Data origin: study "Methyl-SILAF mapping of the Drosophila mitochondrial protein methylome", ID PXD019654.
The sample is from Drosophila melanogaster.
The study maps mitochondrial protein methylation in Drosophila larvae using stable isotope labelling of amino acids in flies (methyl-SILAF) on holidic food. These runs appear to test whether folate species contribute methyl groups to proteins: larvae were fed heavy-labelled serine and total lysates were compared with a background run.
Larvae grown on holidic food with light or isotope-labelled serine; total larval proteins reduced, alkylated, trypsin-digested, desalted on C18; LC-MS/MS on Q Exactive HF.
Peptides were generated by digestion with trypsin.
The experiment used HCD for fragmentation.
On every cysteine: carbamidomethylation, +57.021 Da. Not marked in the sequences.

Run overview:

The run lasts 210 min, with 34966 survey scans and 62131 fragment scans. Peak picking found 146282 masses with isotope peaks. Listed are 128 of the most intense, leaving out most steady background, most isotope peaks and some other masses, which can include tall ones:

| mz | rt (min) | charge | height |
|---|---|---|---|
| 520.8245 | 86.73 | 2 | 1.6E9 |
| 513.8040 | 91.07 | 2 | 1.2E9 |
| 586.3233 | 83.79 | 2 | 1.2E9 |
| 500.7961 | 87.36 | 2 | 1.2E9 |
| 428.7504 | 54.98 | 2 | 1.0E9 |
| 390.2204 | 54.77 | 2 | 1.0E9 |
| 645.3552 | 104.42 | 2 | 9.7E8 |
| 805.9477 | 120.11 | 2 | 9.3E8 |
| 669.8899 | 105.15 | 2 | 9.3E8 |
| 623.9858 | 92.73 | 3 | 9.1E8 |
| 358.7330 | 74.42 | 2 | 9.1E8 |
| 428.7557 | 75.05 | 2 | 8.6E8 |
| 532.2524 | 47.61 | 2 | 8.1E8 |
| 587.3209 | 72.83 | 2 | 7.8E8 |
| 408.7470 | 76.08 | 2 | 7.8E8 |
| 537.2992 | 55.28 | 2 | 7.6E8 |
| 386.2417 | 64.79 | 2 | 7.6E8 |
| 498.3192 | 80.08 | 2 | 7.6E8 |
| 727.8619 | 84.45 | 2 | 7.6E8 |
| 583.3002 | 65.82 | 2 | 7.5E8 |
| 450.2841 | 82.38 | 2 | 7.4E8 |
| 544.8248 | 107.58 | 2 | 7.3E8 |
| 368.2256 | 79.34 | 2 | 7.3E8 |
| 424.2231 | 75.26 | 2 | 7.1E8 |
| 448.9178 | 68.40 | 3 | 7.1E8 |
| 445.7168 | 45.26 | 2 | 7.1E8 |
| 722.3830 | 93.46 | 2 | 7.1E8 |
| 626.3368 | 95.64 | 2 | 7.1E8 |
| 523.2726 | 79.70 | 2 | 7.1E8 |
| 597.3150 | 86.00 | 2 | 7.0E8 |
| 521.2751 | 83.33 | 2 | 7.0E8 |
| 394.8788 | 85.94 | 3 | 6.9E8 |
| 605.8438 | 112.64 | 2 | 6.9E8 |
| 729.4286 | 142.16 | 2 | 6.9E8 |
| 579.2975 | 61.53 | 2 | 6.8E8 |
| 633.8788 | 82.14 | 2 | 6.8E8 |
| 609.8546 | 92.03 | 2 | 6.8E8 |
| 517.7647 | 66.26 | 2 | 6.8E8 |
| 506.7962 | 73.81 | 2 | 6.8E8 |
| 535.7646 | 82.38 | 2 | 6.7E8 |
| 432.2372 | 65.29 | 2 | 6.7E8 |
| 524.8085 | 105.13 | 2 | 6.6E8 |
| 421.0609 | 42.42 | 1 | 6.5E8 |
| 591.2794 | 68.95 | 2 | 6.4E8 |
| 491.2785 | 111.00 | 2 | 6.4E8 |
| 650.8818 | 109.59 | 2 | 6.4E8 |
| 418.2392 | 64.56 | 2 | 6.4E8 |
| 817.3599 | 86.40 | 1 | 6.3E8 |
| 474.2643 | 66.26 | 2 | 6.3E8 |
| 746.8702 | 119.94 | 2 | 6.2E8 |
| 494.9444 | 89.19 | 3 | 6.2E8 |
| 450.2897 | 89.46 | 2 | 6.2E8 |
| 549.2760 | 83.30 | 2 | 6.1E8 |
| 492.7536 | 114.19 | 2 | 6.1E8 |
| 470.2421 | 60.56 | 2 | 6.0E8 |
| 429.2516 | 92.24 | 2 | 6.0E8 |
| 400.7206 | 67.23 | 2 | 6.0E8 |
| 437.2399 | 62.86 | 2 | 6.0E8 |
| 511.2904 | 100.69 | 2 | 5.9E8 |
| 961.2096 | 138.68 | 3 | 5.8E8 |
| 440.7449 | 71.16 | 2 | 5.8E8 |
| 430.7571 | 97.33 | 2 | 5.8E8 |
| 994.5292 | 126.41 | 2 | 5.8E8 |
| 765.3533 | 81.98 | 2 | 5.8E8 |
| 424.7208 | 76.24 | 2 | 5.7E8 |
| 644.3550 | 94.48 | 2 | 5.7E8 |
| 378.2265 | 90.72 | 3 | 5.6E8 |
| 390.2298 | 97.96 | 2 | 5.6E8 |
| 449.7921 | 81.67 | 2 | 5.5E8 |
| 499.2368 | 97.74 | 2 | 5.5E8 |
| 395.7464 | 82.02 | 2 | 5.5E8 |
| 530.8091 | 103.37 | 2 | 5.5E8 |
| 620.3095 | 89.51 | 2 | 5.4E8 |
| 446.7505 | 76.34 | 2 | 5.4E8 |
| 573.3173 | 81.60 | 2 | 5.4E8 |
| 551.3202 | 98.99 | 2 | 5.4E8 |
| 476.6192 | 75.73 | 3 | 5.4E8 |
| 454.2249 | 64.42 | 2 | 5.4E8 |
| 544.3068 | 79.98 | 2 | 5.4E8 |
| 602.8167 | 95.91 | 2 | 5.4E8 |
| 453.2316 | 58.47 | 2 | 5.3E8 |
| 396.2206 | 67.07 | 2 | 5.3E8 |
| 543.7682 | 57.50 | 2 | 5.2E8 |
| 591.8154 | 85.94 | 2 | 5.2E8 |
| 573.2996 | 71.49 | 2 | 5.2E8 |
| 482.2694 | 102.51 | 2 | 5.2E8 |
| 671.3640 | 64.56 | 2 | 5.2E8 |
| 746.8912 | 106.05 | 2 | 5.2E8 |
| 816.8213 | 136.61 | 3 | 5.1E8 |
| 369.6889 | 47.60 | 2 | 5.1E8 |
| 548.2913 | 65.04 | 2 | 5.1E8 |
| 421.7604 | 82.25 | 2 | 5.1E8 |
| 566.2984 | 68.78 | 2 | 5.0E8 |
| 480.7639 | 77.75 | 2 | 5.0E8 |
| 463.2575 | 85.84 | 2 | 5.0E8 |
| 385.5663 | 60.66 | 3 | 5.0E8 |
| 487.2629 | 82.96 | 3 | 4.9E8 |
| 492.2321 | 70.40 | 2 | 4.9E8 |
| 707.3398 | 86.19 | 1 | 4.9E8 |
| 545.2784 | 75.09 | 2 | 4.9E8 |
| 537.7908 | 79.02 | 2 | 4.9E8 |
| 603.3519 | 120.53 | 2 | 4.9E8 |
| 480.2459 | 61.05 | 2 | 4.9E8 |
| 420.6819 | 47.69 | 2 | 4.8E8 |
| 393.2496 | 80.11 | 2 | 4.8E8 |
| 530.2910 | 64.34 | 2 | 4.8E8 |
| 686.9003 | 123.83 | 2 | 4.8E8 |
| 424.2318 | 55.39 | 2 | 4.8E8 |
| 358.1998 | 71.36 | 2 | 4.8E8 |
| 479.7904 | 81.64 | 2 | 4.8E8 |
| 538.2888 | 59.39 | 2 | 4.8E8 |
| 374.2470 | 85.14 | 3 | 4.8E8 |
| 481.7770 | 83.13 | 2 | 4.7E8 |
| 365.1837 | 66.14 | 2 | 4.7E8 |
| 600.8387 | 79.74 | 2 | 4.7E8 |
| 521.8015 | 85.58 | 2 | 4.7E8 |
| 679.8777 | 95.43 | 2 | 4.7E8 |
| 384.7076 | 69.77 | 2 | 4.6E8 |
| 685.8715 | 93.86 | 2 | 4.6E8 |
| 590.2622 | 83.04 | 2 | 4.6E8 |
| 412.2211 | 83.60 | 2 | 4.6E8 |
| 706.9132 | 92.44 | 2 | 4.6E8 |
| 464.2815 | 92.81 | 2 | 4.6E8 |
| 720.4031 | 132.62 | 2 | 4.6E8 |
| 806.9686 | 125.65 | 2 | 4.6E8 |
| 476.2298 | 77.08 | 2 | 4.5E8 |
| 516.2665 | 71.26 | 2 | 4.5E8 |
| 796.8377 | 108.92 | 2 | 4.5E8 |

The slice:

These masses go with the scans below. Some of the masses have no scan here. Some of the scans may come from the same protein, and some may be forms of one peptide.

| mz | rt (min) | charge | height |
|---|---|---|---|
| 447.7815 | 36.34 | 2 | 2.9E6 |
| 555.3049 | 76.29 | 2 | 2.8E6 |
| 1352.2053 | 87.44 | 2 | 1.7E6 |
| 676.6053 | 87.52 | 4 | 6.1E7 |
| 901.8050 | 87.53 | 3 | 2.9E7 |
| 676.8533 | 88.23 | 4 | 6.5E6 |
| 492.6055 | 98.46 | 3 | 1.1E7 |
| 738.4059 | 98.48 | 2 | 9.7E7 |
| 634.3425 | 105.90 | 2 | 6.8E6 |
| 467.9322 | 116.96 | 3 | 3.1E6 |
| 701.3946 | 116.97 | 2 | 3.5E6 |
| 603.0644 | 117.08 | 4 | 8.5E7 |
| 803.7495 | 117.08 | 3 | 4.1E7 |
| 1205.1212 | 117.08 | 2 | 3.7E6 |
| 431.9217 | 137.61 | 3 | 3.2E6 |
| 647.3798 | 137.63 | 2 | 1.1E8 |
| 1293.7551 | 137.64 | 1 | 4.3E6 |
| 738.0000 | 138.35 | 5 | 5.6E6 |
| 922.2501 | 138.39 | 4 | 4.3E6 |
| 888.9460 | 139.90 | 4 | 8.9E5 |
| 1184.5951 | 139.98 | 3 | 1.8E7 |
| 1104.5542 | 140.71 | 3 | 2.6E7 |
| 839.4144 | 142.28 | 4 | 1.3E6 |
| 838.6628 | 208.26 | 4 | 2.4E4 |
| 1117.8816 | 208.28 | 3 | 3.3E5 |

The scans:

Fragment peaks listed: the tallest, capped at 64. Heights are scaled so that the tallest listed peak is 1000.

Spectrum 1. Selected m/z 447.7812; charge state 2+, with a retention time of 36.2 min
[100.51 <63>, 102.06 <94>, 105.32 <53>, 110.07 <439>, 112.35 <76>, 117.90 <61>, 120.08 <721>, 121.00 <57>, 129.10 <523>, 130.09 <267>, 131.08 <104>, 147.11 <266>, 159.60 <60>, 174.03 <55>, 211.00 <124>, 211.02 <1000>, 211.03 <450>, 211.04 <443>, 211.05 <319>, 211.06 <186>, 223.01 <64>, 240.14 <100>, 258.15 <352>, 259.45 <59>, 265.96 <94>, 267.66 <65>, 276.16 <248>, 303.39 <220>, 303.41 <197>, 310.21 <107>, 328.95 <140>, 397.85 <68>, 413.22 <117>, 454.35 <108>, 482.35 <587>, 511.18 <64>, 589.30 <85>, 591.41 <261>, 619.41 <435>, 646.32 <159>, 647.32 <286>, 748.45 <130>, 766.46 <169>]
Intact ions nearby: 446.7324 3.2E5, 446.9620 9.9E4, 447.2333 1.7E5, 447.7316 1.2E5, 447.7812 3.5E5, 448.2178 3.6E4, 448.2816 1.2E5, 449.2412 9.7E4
Suggested sequence: RIIVHEK 80%
Fragment ions:
147.11  y1
276.16  y2
413.22  y3
482.35  b4
619.41  b5
310.21  b5++
748.45  b6
129.10  y1-H2O
130.09  y1-NH3
258.15  y2-H2O
454.35  a4
591.41  a5
102.06  immonium E
110.07  immonium H

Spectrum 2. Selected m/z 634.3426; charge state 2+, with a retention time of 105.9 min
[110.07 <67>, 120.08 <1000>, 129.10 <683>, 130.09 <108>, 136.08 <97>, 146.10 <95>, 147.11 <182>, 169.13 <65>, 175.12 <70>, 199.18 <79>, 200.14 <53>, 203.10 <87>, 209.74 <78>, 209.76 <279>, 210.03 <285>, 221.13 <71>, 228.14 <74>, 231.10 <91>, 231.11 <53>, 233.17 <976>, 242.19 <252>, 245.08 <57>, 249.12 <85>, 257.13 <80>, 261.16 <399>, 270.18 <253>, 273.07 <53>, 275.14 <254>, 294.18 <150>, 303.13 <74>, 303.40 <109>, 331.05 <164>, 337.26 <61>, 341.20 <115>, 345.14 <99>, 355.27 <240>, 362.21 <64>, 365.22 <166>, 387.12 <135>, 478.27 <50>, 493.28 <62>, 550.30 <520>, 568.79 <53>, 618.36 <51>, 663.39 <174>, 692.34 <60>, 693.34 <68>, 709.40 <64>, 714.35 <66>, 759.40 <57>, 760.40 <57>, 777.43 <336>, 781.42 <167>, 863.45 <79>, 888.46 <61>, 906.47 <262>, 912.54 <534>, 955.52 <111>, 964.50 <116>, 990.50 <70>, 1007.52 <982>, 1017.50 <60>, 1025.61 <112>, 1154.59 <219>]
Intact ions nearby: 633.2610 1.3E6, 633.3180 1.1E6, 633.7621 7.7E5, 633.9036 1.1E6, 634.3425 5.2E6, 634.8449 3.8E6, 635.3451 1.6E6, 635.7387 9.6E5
Suggested sequence: IFTENIGQAFK 99%
Fragment ions:
147.11  y1
294.18  y2
365.22  y3
493.28  y4
550.30  y5
663.39  y6
777.43  y7
906.47  y8
1007.52  y9
1154.59  y10
261.16  b2
362.21  b3
129.10  y1-H2O
130.09  y1-NH3
760.40  y7-NH3
888.46  y8-H2O
990.50  y9-NH3
568.79  y10-H2O++
233.17  a2
200.14  int. NI-CO
203.10  int. TE-CO
221.13  int. FT-CO
228.14  int. NI
231.10  int. TE
231.11  int. FT-H2O
249.12  int. FT
257.13  int. GQA
345.14  int. TEN
120.08  immonium F

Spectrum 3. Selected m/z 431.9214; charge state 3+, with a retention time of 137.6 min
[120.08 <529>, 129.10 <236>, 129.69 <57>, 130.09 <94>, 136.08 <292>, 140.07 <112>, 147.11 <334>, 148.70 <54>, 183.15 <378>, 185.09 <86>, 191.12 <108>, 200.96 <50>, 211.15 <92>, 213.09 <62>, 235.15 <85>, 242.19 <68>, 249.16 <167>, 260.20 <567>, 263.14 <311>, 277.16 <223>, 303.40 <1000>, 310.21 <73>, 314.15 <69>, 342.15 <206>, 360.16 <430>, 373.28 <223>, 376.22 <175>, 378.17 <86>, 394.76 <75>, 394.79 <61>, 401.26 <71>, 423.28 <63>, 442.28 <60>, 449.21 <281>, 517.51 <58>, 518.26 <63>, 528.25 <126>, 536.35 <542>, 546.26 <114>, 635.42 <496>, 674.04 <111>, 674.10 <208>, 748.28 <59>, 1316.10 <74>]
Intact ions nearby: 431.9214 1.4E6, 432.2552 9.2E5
Suggested sequence: ETFAPIVYILK 99%
Fragment ions:
147.11  y1
260.20  y2
373.28  y3
536.35  y4
635.42  y5
423.28  y7++
378.17  b3
449.21  b4
546.26  b5
129.10  y1-H2O
130.09  y1-NH3
242.19  y2-H2O
213.09  b2-H2O
360.16  b3-H2O
528.25  b5-H2O
518.26  a5
183.15  int. PI-CO
211.15  int. PI
235.15  int. VY-CO
249.16  int. YI-CO
263.14  int. VY
277.16  int. YI
310.21  int. PIV
376.22  int. IVY
120.08  immonium F
136.08  immonium Y

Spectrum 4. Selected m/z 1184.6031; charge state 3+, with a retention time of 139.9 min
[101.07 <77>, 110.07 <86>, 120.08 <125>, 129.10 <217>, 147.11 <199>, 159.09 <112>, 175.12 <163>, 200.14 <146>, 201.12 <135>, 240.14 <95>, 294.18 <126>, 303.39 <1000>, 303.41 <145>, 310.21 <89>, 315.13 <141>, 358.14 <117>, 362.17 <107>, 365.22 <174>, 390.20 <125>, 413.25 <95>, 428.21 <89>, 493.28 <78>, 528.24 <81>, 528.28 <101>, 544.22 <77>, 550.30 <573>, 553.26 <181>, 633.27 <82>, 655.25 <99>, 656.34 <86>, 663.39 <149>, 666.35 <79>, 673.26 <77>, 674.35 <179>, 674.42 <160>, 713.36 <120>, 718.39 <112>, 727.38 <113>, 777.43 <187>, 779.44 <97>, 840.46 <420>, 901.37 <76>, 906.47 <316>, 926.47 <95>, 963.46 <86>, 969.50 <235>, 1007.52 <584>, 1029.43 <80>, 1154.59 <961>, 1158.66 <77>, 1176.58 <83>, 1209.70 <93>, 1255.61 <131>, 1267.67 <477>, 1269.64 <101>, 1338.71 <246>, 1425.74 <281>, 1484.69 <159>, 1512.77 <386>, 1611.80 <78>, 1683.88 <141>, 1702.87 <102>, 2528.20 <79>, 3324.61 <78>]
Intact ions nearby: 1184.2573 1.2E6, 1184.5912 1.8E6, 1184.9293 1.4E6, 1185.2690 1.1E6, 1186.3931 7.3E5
Suggested sequence: AKNVDQAIEWNNEVEQGLSSAIFTENIGQAFK with an M+1 precursor 90%
Fragment ions:
147.11  y1
294.18  y2
365.22  y3
493.28  y4
550.30  y5
663.39  y6
777.43  y7
906.47  y8
1007.52  y9
1154.59  y10
1267.67  y11
1338.71  y12
1425.74  y13
1512.77  y14
200.14  b2
413.25  b4
528.28  b5
656.34  b6
727.38  b7
840.46  b8
969.50  b9
1611.80  b14
963.46  b17++
129.10  y1-H2O
201.12  int. LS
315.13  int. DQA
358.14  int. NNE
428.21  int. DQAI
544.22  int. EWNN
101.07  immonium Q
120.08  immonium F
159.09  immonium W

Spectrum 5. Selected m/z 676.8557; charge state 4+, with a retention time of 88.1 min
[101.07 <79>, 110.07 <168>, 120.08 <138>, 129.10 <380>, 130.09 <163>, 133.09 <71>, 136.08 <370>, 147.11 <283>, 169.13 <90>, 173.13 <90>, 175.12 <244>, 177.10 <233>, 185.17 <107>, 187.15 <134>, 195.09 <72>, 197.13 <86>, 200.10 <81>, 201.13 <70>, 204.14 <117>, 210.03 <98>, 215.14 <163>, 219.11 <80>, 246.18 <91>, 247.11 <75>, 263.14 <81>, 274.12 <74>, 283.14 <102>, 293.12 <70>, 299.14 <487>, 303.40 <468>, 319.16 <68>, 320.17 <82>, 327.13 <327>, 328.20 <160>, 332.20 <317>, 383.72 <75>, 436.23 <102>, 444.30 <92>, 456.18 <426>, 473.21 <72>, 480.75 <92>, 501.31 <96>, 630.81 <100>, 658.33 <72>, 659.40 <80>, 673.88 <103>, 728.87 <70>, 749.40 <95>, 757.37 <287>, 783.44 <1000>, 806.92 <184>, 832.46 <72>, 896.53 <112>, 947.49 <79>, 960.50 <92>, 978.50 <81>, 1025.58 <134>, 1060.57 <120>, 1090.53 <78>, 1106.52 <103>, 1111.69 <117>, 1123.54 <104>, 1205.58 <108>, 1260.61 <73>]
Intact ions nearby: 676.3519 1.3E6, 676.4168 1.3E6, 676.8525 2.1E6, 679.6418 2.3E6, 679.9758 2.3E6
Suggested sequence: IGHQLEAQTLVGPVHTQQNVENYK with an M+1 precursor 90%
Fragment ions:
147.11  y1
1123.54  y9
1260.61  y10
630.81  y10++
728.87  y12++
757.37  y13++
806.92  y14++
436.23  b4
749.40  b7
978.50  b9
129.10  y1-H2O
130.09  y1-NH3
1106.52  y9-NH3
960.50  b9-H2O
480.75  b9-H2O++
832.46  b16-H2O++
101.07  immonium Q
110.07  immonium H
136.08  immonium Y

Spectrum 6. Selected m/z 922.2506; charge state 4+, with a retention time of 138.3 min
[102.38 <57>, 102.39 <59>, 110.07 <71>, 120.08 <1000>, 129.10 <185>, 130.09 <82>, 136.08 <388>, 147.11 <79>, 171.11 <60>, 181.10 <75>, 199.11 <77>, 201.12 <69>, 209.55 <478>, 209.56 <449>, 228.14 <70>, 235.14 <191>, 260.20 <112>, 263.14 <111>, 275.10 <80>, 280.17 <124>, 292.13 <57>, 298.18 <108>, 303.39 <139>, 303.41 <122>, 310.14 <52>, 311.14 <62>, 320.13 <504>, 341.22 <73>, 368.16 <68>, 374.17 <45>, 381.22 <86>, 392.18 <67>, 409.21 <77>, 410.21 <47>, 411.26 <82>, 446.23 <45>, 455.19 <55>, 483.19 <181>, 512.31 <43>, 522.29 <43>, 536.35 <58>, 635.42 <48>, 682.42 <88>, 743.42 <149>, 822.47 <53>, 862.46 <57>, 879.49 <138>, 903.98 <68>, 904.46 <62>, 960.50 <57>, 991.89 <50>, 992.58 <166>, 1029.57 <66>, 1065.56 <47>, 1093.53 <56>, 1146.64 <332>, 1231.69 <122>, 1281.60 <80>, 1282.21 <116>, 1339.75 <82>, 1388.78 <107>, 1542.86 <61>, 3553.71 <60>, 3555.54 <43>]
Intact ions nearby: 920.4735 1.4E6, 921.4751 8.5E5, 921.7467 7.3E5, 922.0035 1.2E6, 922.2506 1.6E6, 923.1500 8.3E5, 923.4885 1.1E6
Suggested sequence: DGFYVEPTVITGLPHDASVVHRETFAPIVYILK with an M+2 precursor 90%
Fragment ions:
147.11  y1
260.20  y2
536.35  y4
635.42  y5
1029.57  y18++
1146.64  y20++
1231.69  y22++
1282.21  y23++
991.89  y27+++
320.13  b3
483.19  b4
129.10  y1-H2O
130.09  y1-NH3
1542.86  y28-H2O++
292.13  a3
455.19  a4
171.11  int. GL
181.10  int. PT-H2O
199.11  int. PT
201.12  int. TV
235.14  int. YV-CO
263.14  int. YV
280.17  int. PTV-H2O
298.18  int. PTV
311.14  int. FY
368.16  int. GFY
374.17  int. YVE-H2O
392.18  int. YVE
410.21  int. FYV
411.26  int. PTVI
512.31  int. PTVIT
110.07  immonium H
120.08  immonium F
136.08  immonium Y

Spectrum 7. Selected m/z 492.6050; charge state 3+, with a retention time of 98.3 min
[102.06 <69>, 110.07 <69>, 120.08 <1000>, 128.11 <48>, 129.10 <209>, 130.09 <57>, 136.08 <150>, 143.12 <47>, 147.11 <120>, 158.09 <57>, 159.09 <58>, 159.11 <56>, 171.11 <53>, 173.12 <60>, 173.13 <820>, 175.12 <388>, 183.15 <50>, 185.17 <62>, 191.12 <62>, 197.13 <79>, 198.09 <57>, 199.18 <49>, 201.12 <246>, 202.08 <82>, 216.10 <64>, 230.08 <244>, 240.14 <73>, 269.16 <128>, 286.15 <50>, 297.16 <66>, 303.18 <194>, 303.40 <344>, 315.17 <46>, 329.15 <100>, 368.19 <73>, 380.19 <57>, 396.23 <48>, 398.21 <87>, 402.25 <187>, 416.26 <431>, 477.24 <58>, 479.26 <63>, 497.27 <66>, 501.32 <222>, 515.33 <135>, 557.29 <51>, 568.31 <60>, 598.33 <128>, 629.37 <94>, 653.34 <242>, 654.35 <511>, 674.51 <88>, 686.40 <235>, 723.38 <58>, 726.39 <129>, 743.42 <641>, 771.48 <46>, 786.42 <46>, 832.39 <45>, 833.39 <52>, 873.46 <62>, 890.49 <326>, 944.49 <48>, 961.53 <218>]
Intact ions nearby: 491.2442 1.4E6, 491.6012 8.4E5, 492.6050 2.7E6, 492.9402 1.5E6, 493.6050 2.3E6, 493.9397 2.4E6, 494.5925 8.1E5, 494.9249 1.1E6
Suggested sequence: SLGGTVAFGGNVIQR 99%
Fragment ions:
175.12  y1
303.18  y2
416.26  y3
515.33  y4
629.37  y5
686.40  y6
743.42  y7
890.49  y8
961.53  y9
201.12  b2
315.17  b4
158.09  y1-NH3
286.15  y2-NH3
726.39  y7-NH3
873.46  y8-NH3
944.49  y9-NH3
240.14  b3-H2O
297.16  b4-H2O
398.21  b5-H2O
497.27  b6-H2O
568.31  b7-H2O
173.13  a2
143.12  int. LG-CO
171.11  int. LG
198.09  int. GGT-H2O
216.10  int. GGT
120.08  immonium F

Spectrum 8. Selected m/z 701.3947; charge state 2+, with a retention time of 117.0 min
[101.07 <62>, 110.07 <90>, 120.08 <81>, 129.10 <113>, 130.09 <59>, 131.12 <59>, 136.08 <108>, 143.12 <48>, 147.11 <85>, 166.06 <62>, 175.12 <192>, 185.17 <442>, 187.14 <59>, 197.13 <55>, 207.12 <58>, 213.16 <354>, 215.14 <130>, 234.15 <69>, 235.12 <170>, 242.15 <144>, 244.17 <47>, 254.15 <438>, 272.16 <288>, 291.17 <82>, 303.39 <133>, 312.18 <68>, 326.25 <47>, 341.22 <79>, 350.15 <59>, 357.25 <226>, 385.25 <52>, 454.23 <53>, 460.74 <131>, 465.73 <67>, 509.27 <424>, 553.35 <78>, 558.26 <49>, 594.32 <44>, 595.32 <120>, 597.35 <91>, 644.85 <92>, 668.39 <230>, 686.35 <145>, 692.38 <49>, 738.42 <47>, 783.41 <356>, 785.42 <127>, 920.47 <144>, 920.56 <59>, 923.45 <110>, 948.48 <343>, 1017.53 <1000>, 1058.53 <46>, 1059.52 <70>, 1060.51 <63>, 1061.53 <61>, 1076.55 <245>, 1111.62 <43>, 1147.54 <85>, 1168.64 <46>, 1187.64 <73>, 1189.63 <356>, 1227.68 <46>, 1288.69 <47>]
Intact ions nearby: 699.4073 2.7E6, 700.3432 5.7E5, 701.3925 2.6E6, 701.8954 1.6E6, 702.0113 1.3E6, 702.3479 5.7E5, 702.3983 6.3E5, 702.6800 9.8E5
Suggested sequence: ITGLPHDASVVHR 90%
Fragment ions:
175.12  y1
312.18  y2
597.35  y5
668.39  y6
783.41  y7
920.47  y8
460.74  y8++
1017.53  y9
509.27  y9++
1187.64  y11
594.32  y11++
1288.69  y12
644.85  y12++
215.14  b2
272.16  b3
385.25  b4
197.13  b2-H2O
254.15  b3-H2O
187.14  a2
244.17  a3
357.25  a4
692.38  p-H2O++
207.12  int. PH-CO
235.12  int. PH
350.15  int. PHD
110.07  immonium H

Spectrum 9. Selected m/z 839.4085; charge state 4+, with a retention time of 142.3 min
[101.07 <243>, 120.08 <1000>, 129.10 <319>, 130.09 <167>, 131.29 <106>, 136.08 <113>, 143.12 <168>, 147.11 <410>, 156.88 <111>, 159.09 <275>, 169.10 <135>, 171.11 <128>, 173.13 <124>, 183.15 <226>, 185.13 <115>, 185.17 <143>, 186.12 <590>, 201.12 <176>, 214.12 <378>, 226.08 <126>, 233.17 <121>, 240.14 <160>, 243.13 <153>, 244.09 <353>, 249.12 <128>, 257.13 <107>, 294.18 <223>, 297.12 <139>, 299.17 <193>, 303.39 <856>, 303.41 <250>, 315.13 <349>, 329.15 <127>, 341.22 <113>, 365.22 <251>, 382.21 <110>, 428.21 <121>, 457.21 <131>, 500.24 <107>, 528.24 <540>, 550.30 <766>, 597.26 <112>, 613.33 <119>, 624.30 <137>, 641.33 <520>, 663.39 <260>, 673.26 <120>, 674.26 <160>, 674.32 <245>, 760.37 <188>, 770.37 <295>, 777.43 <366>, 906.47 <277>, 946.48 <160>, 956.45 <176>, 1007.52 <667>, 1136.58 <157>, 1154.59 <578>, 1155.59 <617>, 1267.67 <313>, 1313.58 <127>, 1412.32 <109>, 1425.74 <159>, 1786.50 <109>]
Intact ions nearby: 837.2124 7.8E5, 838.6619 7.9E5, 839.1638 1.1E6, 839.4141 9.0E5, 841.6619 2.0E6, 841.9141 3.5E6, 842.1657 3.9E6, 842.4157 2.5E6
Suggested sequence: NVDQAIEWNNEVEQ(deam)GLSSAIFTENIGQAFK with an M+2 precursor 35%; NVDQAIEWNN(deam)EVEQGLSSAIFTENIGQAFK with an M+2 precursor 20%; NVDQAIEWNNEVEQGLSSAIFTENIGQAFK with an M+3 precursor 15%; NVDQAIEWN(deam)NEVEQGLSSAIFTENIGQAFK with an M+2 precursor 15%
Fragment ions (first sequence):
147.11  y1
294.18  y2
365.22  y3
550.30  y5
663.39  y6
777.43  y7
906.47  y8
1007.52  y9
1154.59  y10
1267.67  y11
1425.74  y13
214.12  b2
329.15  b3
457.21  b4
528.24  b5
641.33  b6
770.37  b7
956.45  b8
1313.58  b11
129.10  y1-H2O
130.09  y1-NH3
1136.58  y10-H2O
624.30  b6-NH3
186.12  a2
613.33  a6
143.12  int. GL-CO
171.11  int. GL
173.13  int. LS-CO
185.13  int. AI
201.12  int. LS
243.13  int. IE
244.09  int. DQ
249.12  int. FT
257.13  int. GQA
299.17  int. IGQ
315.13  int. DQA
428.21  int. DQAI
101.07  immonium Q
120.08  immonium F
159.09  immonium W
1155.59  y10 13C

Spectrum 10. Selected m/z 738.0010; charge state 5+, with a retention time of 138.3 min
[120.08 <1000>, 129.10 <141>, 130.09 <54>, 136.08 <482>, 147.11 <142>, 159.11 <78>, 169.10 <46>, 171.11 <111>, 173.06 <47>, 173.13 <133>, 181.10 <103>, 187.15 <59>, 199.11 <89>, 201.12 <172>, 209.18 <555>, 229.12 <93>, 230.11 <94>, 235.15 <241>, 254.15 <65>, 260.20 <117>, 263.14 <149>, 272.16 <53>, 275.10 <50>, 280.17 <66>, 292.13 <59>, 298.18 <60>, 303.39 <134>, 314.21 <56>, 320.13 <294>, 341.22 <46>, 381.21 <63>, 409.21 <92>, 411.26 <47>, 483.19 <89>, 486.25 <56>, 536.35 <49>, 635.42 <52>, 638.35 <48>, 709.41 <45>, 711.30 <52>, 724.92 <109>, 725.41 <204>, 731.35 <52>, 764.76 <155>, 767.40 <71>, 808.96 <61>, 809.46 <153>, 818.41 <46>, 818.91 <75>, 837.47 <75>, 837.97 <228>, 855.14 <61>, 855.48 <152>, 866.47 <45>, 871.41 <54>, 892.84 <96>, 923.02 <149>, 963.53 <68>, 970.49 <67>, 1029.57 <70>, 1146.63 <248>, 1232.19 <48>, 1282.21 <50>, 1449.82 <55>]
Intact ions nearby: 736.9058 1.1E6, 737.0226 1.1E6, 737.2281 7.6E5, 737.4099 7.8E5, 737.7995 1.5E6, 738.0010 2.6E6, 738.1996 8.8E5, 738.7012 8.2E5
Suggested sequence: DGFYVEPTVITGLPHDASVVHRETFAPIVYILK with an M+2 precursor 90%
Fragment ions:
147.11  y1
260.20  y2
187.15  y3++
536.35  y4
635.42  y5
1029.57  y18++
1146.63  y20++
764.76  y20+++
1282.21  y23++
855.14  y23+++
892.84  y24+++
173.06  b2
320.13  b3
483.19  b4
711.30  b6
129.10  y1-H2O
130.09  y1-NH3
292.13  a3
169.10  int. AP
171.11  int. GL
173.13  int. TV-CO
181.10  int. PT-H2O
199.11  int. PT
201.12  int. TV
229.12  int. VE
235.15  int. YV-CO
254.15  int. ITG-H2O
263.14  int. YV
272.16  int. ITG
280.17  int. PTV-H2O
298.18  int. PTV
314.21  int. TVI
411.26  int. PTVI
120.08  immonium F
136.08  immonium Y
855.48  y23+++ 13C

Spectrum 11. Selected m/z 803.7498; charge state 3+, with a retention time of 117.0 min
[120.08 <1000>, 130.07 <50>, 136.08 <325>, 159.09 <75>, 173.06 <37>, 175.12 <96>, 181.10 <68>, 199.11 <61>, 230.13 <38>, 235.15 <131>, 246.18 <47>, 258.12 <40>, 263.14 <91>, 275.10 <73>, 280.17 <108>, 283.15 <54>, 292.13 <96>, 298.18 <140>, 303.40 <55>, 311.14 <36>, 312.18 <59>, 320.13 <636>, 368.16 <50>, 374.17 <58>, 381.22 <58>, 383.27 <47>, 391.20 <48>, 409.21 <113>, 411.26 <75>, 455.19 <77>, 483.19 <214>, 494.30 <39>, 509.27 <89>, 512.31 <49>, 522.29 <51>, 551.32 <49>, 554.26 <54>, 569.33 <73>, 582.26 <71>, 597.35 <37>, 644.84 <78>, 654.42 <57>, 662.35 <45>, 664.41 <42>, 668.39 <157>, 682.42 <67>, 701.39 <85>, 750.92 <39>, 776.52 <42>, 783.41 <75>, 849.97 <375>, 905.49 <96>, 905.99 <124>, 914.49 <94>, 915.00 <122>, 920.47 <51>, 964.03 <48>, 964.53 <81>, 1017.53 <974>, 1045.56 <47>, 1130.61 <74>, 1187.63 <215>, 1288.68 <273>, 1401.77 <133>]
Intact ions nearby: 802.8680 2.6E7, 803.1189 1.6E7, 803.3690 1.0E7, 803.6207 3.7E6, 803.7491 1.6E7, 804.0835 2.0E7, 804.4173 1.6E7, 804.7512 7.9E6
Against scan 8, the neutral mass is about 1007.45 Da heavier. The peaks in common include scan 8's y6, y7, y8, y9, y9++, y11, y12 and y12++.
Suggested sequence: DGFYVEPTVITGLPHDASVVHR 99%
Fragment ions:
175.12  y1
312.18  y2
597.35  y5
668.39  y6
783.41  y7
920.47  y8
1017.53  y9
509.27  y9++
1130.61  y10
1187.63  y11
1288.68  y12
644.84  y12++
1401.77  y13
701.39  y13++
750.92  y14++
849.97  y16++
914.49  y17++
964.03  y18++
1045.56  y19++
173.06  b2
320.13  b3
483.19  b4
582.26  b5
905.49  y17-H2O++
292.13  a3
455.19  a4
554.26  a5
181.10  int. PT-H2O
199.11  int. PT
235.15  int. YV-CO
263.14  int. YV
280.17  int. PTV-H2O
283.15  int. FY-CO
298.18  int. PTV
311.14  int. FY
368.16  int. GFY
411.26  int. PTVI
512.31  int. PTVIT
569.33  int. PTVITG
120.08  immonium F
136.08  immonium Y
905.99  y17-H2O++ 13C
915.00  y17++ 13C
964.53  y18++ 13C

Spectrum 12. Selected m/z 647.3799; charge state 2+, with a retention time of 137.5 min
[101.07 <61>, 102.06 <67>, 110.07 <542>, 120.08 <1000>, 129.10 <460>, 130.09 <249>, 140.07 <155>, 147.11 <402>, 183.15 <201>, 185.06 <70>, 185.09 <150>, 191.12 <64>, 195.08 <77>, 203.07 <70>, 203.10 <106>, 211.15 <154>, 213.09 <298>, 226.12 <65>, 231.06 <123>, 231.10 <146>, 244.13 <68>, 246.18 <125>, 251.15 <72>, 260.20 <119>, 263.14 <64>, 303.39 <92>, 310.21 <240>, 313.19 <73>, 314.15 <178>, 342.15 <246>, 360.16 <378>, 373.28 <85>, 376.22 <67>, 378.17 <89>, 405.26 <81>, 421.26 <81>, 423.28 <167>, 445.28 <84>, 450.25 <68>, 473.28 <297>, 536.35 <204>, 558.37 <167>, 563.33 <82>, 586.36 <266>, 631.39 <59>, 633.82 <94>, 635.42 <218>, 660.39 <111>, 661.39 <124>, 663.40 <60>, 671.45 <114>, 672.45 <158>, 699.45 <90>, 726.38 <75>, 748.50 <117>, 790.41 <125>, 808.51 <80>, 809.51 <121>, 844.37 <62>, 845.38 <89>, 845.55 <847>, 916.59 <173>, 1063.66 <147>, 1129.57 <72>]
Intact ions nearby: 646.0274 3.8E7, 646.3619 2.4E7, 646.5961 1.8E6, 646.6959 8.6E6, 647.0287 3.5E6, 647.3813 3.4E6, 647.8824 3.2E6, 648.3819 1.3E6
Same neutral mass as scan 3, in a different charge state and at about the same time. Shared peaks include that scan's b3, y1, y2, y3, y4, y5 and y7++.
Suggested sequence: ETFAPIVYILK 99%
Fragment ions:
147.11  y1
260.20  y2
373.28  y3
536.35  y4
635.42  y5
748.50  y6
845.55  y7
423.28  y7++
916.59  y8
1063.66  y9
231.10  b2
378.17  b3
129.10  y1-H2O
130.09  y1-NH3
213.09  b2-H2O
360.16  b3-H2O
102.06  a1
203.10  a2
183.15  int. PI-CO
211.15  int. PI
263.14  int. VY
310.21  int. PIV
376.22  int. IVY
473.28  int. PIVY
586.36  int. PIVYI
699.45  int. PIVYIL
120.08  immonium F
Likely also present: HGLIPLVNSMDVPGIFAR/3 at m/z 646.03, with b4 421.26, y5 563.33, b6 631.39, y6 660.39

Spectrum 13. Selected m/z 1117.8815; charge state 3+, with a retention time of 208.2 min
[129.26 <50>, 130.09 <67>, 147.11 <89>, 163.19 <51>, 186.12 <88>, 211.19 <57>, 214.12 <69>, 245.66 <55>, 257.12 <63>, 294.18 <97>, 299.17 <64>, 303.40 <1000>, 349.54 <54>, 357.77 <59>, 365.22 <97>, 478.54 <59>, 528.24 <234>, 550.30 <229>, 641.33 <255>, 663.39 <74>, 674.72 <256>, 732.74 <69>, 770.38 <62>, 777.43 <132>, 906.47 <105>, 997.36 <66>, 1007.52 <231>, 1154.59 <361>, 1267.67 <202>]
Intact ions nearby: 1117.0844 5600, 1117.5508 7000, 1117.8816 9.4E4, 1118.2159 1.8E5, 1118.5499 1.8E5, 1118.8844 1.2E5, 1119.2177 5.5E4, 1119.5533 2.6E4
Compared with scan 2, the neutral mass is about 2083.95 Da heavier. The peaks in common include that scan's y2, y3, y5, y6, y7, y8, y9 and y10.
Suggested sequence: NVDQAIEWNNEVEQGLSSAIFTENIGQAFK 90%
Fragment ions:
147.11  y1
294.18  y2
365.22  y3
550.30  y5
663.39  y6
777.43  y7
906.47  y8
1007.52  y9
1154.59  y10
1267.67  y11
214.12  b2
528.24  b5
641.33  b6
770.38  b7
130.09  y1-NH3
186.12  a2
257.12  int. GQA
299.17  int. QGL

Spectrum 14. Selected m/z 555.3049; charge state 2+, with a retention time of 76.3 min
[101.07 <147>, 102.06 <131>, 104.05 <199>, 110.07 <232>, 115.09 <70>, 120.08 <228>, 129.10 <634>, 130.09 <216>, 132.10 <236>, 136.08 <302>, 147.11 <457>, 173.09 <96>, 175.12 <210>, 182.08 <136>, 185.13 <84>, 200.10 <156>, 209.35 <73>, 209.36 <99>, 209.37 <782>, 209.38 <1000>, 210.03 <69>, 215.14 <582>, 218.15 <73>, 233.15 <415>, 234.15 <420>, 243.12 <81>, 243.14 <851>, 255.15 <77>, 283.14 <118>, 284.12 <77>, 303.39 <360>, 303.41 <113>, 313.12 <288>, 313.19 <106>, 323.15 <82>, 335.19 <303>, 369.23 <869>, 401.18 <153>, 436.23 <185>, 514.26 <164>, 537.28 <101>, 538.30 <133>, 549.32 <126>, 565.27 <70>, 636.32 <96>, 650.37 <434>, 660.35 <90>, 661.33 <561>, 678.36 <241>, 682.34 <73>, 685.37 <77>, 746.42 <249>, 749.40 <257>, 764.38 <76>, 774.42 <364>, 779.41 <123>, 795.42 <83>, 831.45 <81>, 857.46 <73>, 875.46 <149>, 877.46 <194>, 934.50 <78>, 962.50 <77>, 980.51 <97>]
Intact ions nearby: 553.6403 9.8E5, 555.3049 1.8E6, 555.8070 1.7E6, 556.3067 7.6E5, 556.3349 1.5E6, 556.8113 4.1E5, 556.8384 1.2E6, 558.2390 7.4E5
Suggested sequence: IGHQLEAQTL 95%
Fragment ions:
132.10  y1
233.15  y2
436.23  b4
549.32  b5
678.36  b6
749.40  b7
877.46  b8
215.14  y2-H2O
660.35  b6-H2O
661.33  b6-NH3
650.37  a6
323.15  int. GHQ
101.07  immonium Q
102.06  immonium E
110.07  immonium H
Likely also present: REDLFITSK/2 at m/z 554.80, with y1 147.11, y2 234.15, y3 335.19, b3 401.18, b4 514.26, b6 774.42, b8 962.50

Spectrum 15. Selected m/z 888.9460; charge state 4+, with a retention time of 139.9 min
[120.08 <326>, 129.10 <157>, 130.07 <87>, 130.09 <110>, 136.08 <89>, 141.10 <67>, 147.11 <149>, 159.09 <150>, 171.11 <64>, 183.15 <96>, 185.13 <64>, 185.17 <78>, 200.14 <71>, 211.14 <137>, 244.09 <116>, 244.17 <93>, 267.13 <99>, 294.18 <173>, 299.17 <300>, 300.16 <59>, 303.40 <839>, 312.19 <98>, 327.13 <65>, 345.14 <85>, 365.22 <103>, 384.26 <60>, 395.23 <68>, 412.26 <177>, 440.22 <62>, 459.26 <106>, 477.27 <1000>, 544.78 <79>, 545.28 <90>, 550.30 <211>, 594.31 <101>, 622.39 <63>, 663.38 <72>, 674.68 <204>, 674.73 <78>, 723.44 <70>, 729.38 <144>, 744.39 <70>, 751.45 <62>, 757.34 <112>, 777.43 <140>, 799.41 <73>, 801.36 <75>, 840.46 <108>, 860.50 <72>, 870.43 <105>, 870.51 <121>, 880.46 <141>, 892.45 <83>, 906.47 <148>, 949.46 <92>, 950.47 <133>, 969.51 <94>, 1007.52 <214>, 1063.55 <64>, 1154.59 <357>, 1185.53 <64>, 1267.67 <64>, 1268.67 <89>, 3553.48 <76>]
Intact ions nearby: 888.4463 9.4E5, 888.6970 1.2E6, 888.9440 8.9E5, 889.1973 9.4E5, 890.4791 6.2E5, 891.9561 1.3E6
Suggested sequence: AKNVDQAIEWNNEVEQGLSSAIFTENIGQAFK with an M+2 precursor 35%; AKNVDQAIEWN(deam)NEVEQGLSSAIFTENIGQAFK with an M+1 precursor 30%; AKNVDQAIEWNN(deam)EVEQGLSSAIFTENIGQAFK with an M+1 precursor 25%
Fragment ions (first sequence):
147.11  y1
294.18  y2
365.22  y3
550.30  y5
663.38  y6
777.43  y7
906.47  y8
1007.52  y9
1154.59  y10
1267.67  y11
200.14  b2
840.46  b8
969.51  b9
129.10  y1-H2O
130.09  y1-NH3
299.17  int. QGL
327.13  int. TEN-H2O
345.14  int. TEN
120.08  immonium F
159.09  immonium W
1268.67  y11 13C

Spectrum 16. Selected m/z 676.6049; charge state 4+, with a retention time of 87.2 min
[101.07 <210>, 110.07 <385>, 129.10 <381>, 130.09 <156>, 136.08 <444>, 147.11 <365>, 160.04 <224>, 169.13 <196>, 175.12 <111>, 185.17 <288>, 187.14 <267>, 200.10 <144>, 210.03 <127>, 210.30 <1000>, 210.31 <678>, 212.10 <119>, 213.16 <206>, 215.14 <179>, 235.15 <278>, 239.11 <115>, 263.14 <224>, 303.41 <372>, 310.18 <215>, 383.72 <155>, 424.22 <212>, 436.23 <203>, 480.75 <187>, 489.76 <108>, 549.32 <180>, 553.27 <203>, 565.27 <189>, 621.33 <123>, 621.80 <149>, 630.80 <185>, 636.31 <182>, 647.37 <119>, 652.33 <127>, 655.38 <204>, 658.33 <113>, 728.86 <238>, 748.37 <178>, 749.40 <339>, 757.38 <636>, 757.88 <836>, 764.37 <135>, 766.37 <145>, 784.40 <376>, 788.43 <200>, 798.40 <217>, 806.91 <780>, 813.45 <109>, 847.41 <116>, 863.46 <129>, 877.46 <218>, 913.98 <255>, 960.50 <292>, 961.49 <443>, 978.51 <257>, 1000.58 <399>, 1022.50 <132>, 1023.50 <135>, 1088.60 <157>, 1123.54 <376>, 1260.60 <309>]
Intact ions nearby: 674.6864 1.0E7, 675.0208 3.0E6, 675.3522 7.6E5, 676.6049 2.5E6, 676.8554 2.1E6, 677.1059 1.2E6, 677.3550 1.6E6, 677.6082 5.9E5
Against scan 14, this peptide measures about 1593.80 Da heavier. Shared peaks include that scan's b4, b5, b7 and b8.
Suggested sequence: IGHQLEAQTLVGPVHTQQNVENYK 99%
Fragment ions:
147.11  y1
310.18  y2
424.22  y3
553.27  y4
652.33  y5
766.37  y6
1022.50  y8
1123.54  y9
1260.60  y10
630.80  y10++
728.86  y12++
757.38  y13++
806.91  y14++
863.46  y15++
913.98  y16++
436.23  b4
549.32  b5
749.40  b7
877.46  b8
978.51  b9
489.76  b9++
129.10  y1-H2O
130.09  y1-NH3
748.37  y6-H2O
621.80  y10-H2O++
798.40  y14-NH3++
960.50  b9-H2O
480.75  b9-H2O++
185.17  int. LV-CO
187.14  int. TL-CO
200.10  int. AQ
213.16  int. LV
215.14  int. TL
239.11  int. HT
101.07  immonium Q
110.07  immonium H
136.08  immonium Y
757.88  y13++ 13C
1023.50  y8 13C

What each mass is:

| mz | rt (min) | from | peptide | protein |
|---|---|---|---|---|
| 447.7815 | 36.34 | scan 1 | RIIVHEK (uncertain) | Aldh7A1, if the peptide is right |
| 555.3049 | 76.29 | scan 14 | IGHQLEAQTL | Aldh7A1 |
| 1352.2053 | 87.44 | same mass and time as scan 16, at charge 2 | IGHQLEAQTLVGPVHTQQNVENYK | Aldh7A1 |
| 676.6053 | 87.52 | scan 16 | IGHQLEAQTLVGPVHTQQNVENYK | Aldh7A1 |
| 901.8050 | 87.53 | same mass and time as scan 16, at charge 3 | IGHQLEAQTLVGPVHTQQNVENYK | Aldh7A1 |
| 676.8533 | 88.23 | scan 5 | IGHQLEAQTLVGPVHTQQNVENYK with an M+1 precursor | Aldh7A1 |
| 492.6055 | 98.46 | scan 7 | SLGGTVAFGGNVIQR | Aldh7A1 |
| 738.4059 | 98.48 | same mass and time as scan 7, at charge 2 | SLGGTVAFGGNVIQR | Aldh7A1 |
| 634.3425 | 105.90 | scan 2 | IFTENIGQAFK | Aldh7A1 |
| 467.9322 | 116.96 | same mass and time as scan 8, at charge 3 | ITGLPHDASVVHR | Aldh7A1 |
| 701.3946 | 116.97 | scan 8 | ITGLPHDASVVHR | Aldh7A1 |
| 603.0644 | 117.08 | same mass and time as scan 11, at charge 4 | DGFYVEPTVITGLPHDASVVHR | Aldh7A1 |
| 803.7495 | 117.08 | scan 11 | DGFYVEPTVITGLPHDASVVHR | Aldh7A1 |
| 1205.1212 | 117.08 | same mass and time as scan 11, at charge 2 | DGFYVEPTVITGLPHDASVVHR | Aldh7A1 |
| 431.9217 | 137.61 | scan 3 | ETFAPIVYILK | Aldh7A1 |
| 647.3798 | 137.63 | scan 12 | ETFAPIVYILK | Aldh7A1 |
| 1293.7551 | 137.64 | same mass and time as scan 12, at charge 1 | ETFAPIVYILK | Aldh7A1 |
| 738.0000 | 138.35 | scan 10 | DGFYVEPTVITGLPHDASVVHRETFAPIVYILK with an M+2 precursor | Aldh7A1 |
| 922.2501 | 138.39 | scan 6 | DGFYVEPTVITGLPHDASVVHRETFAPIVYILK with an M+2 precursor | Aldh7A1 |
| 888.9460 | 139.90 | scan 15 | AKNVDQAIEWNNEVEQGLSSAIFTENIGQAFK with an M+2 precursor (uncertain) | Aldh7A1 |
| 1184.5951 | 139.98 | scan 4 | AKNVDQAIEWNNEVEQGLSSAIFTENIGQAFK with an M+1 precursor | Aldh7A1 |
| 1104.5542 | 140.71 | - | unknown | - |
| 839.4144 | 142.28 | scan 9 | NVDQAIEWNNEVEQ(deam)GLSSAIFTENIGQAFK with an M+2 precursor (uncertain) | Aldh7A1 |
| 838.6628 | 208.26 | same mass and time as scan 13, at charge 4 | NVDQAIEWNNEVEQGLSSAIFTENIGQAFK | Aldh7A1 |
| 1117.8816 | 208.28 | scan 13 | NVDQAIEWNNEVEQGLSSAIFTENIGQAFK | Aldh7A1 |

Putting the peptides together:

- Scans 2, 3, 4, 5, 6, 7, 8, 9, 10, 11, 12, 13, 14, 15 and 16: 10 peptides of aldehyde dehydrogenase (NAD(+)) (Aldh7A1, Q8SXQ1). These scans cover residues 358-381 and 389-468 of its 540 residues. Scan 1 may belong here too.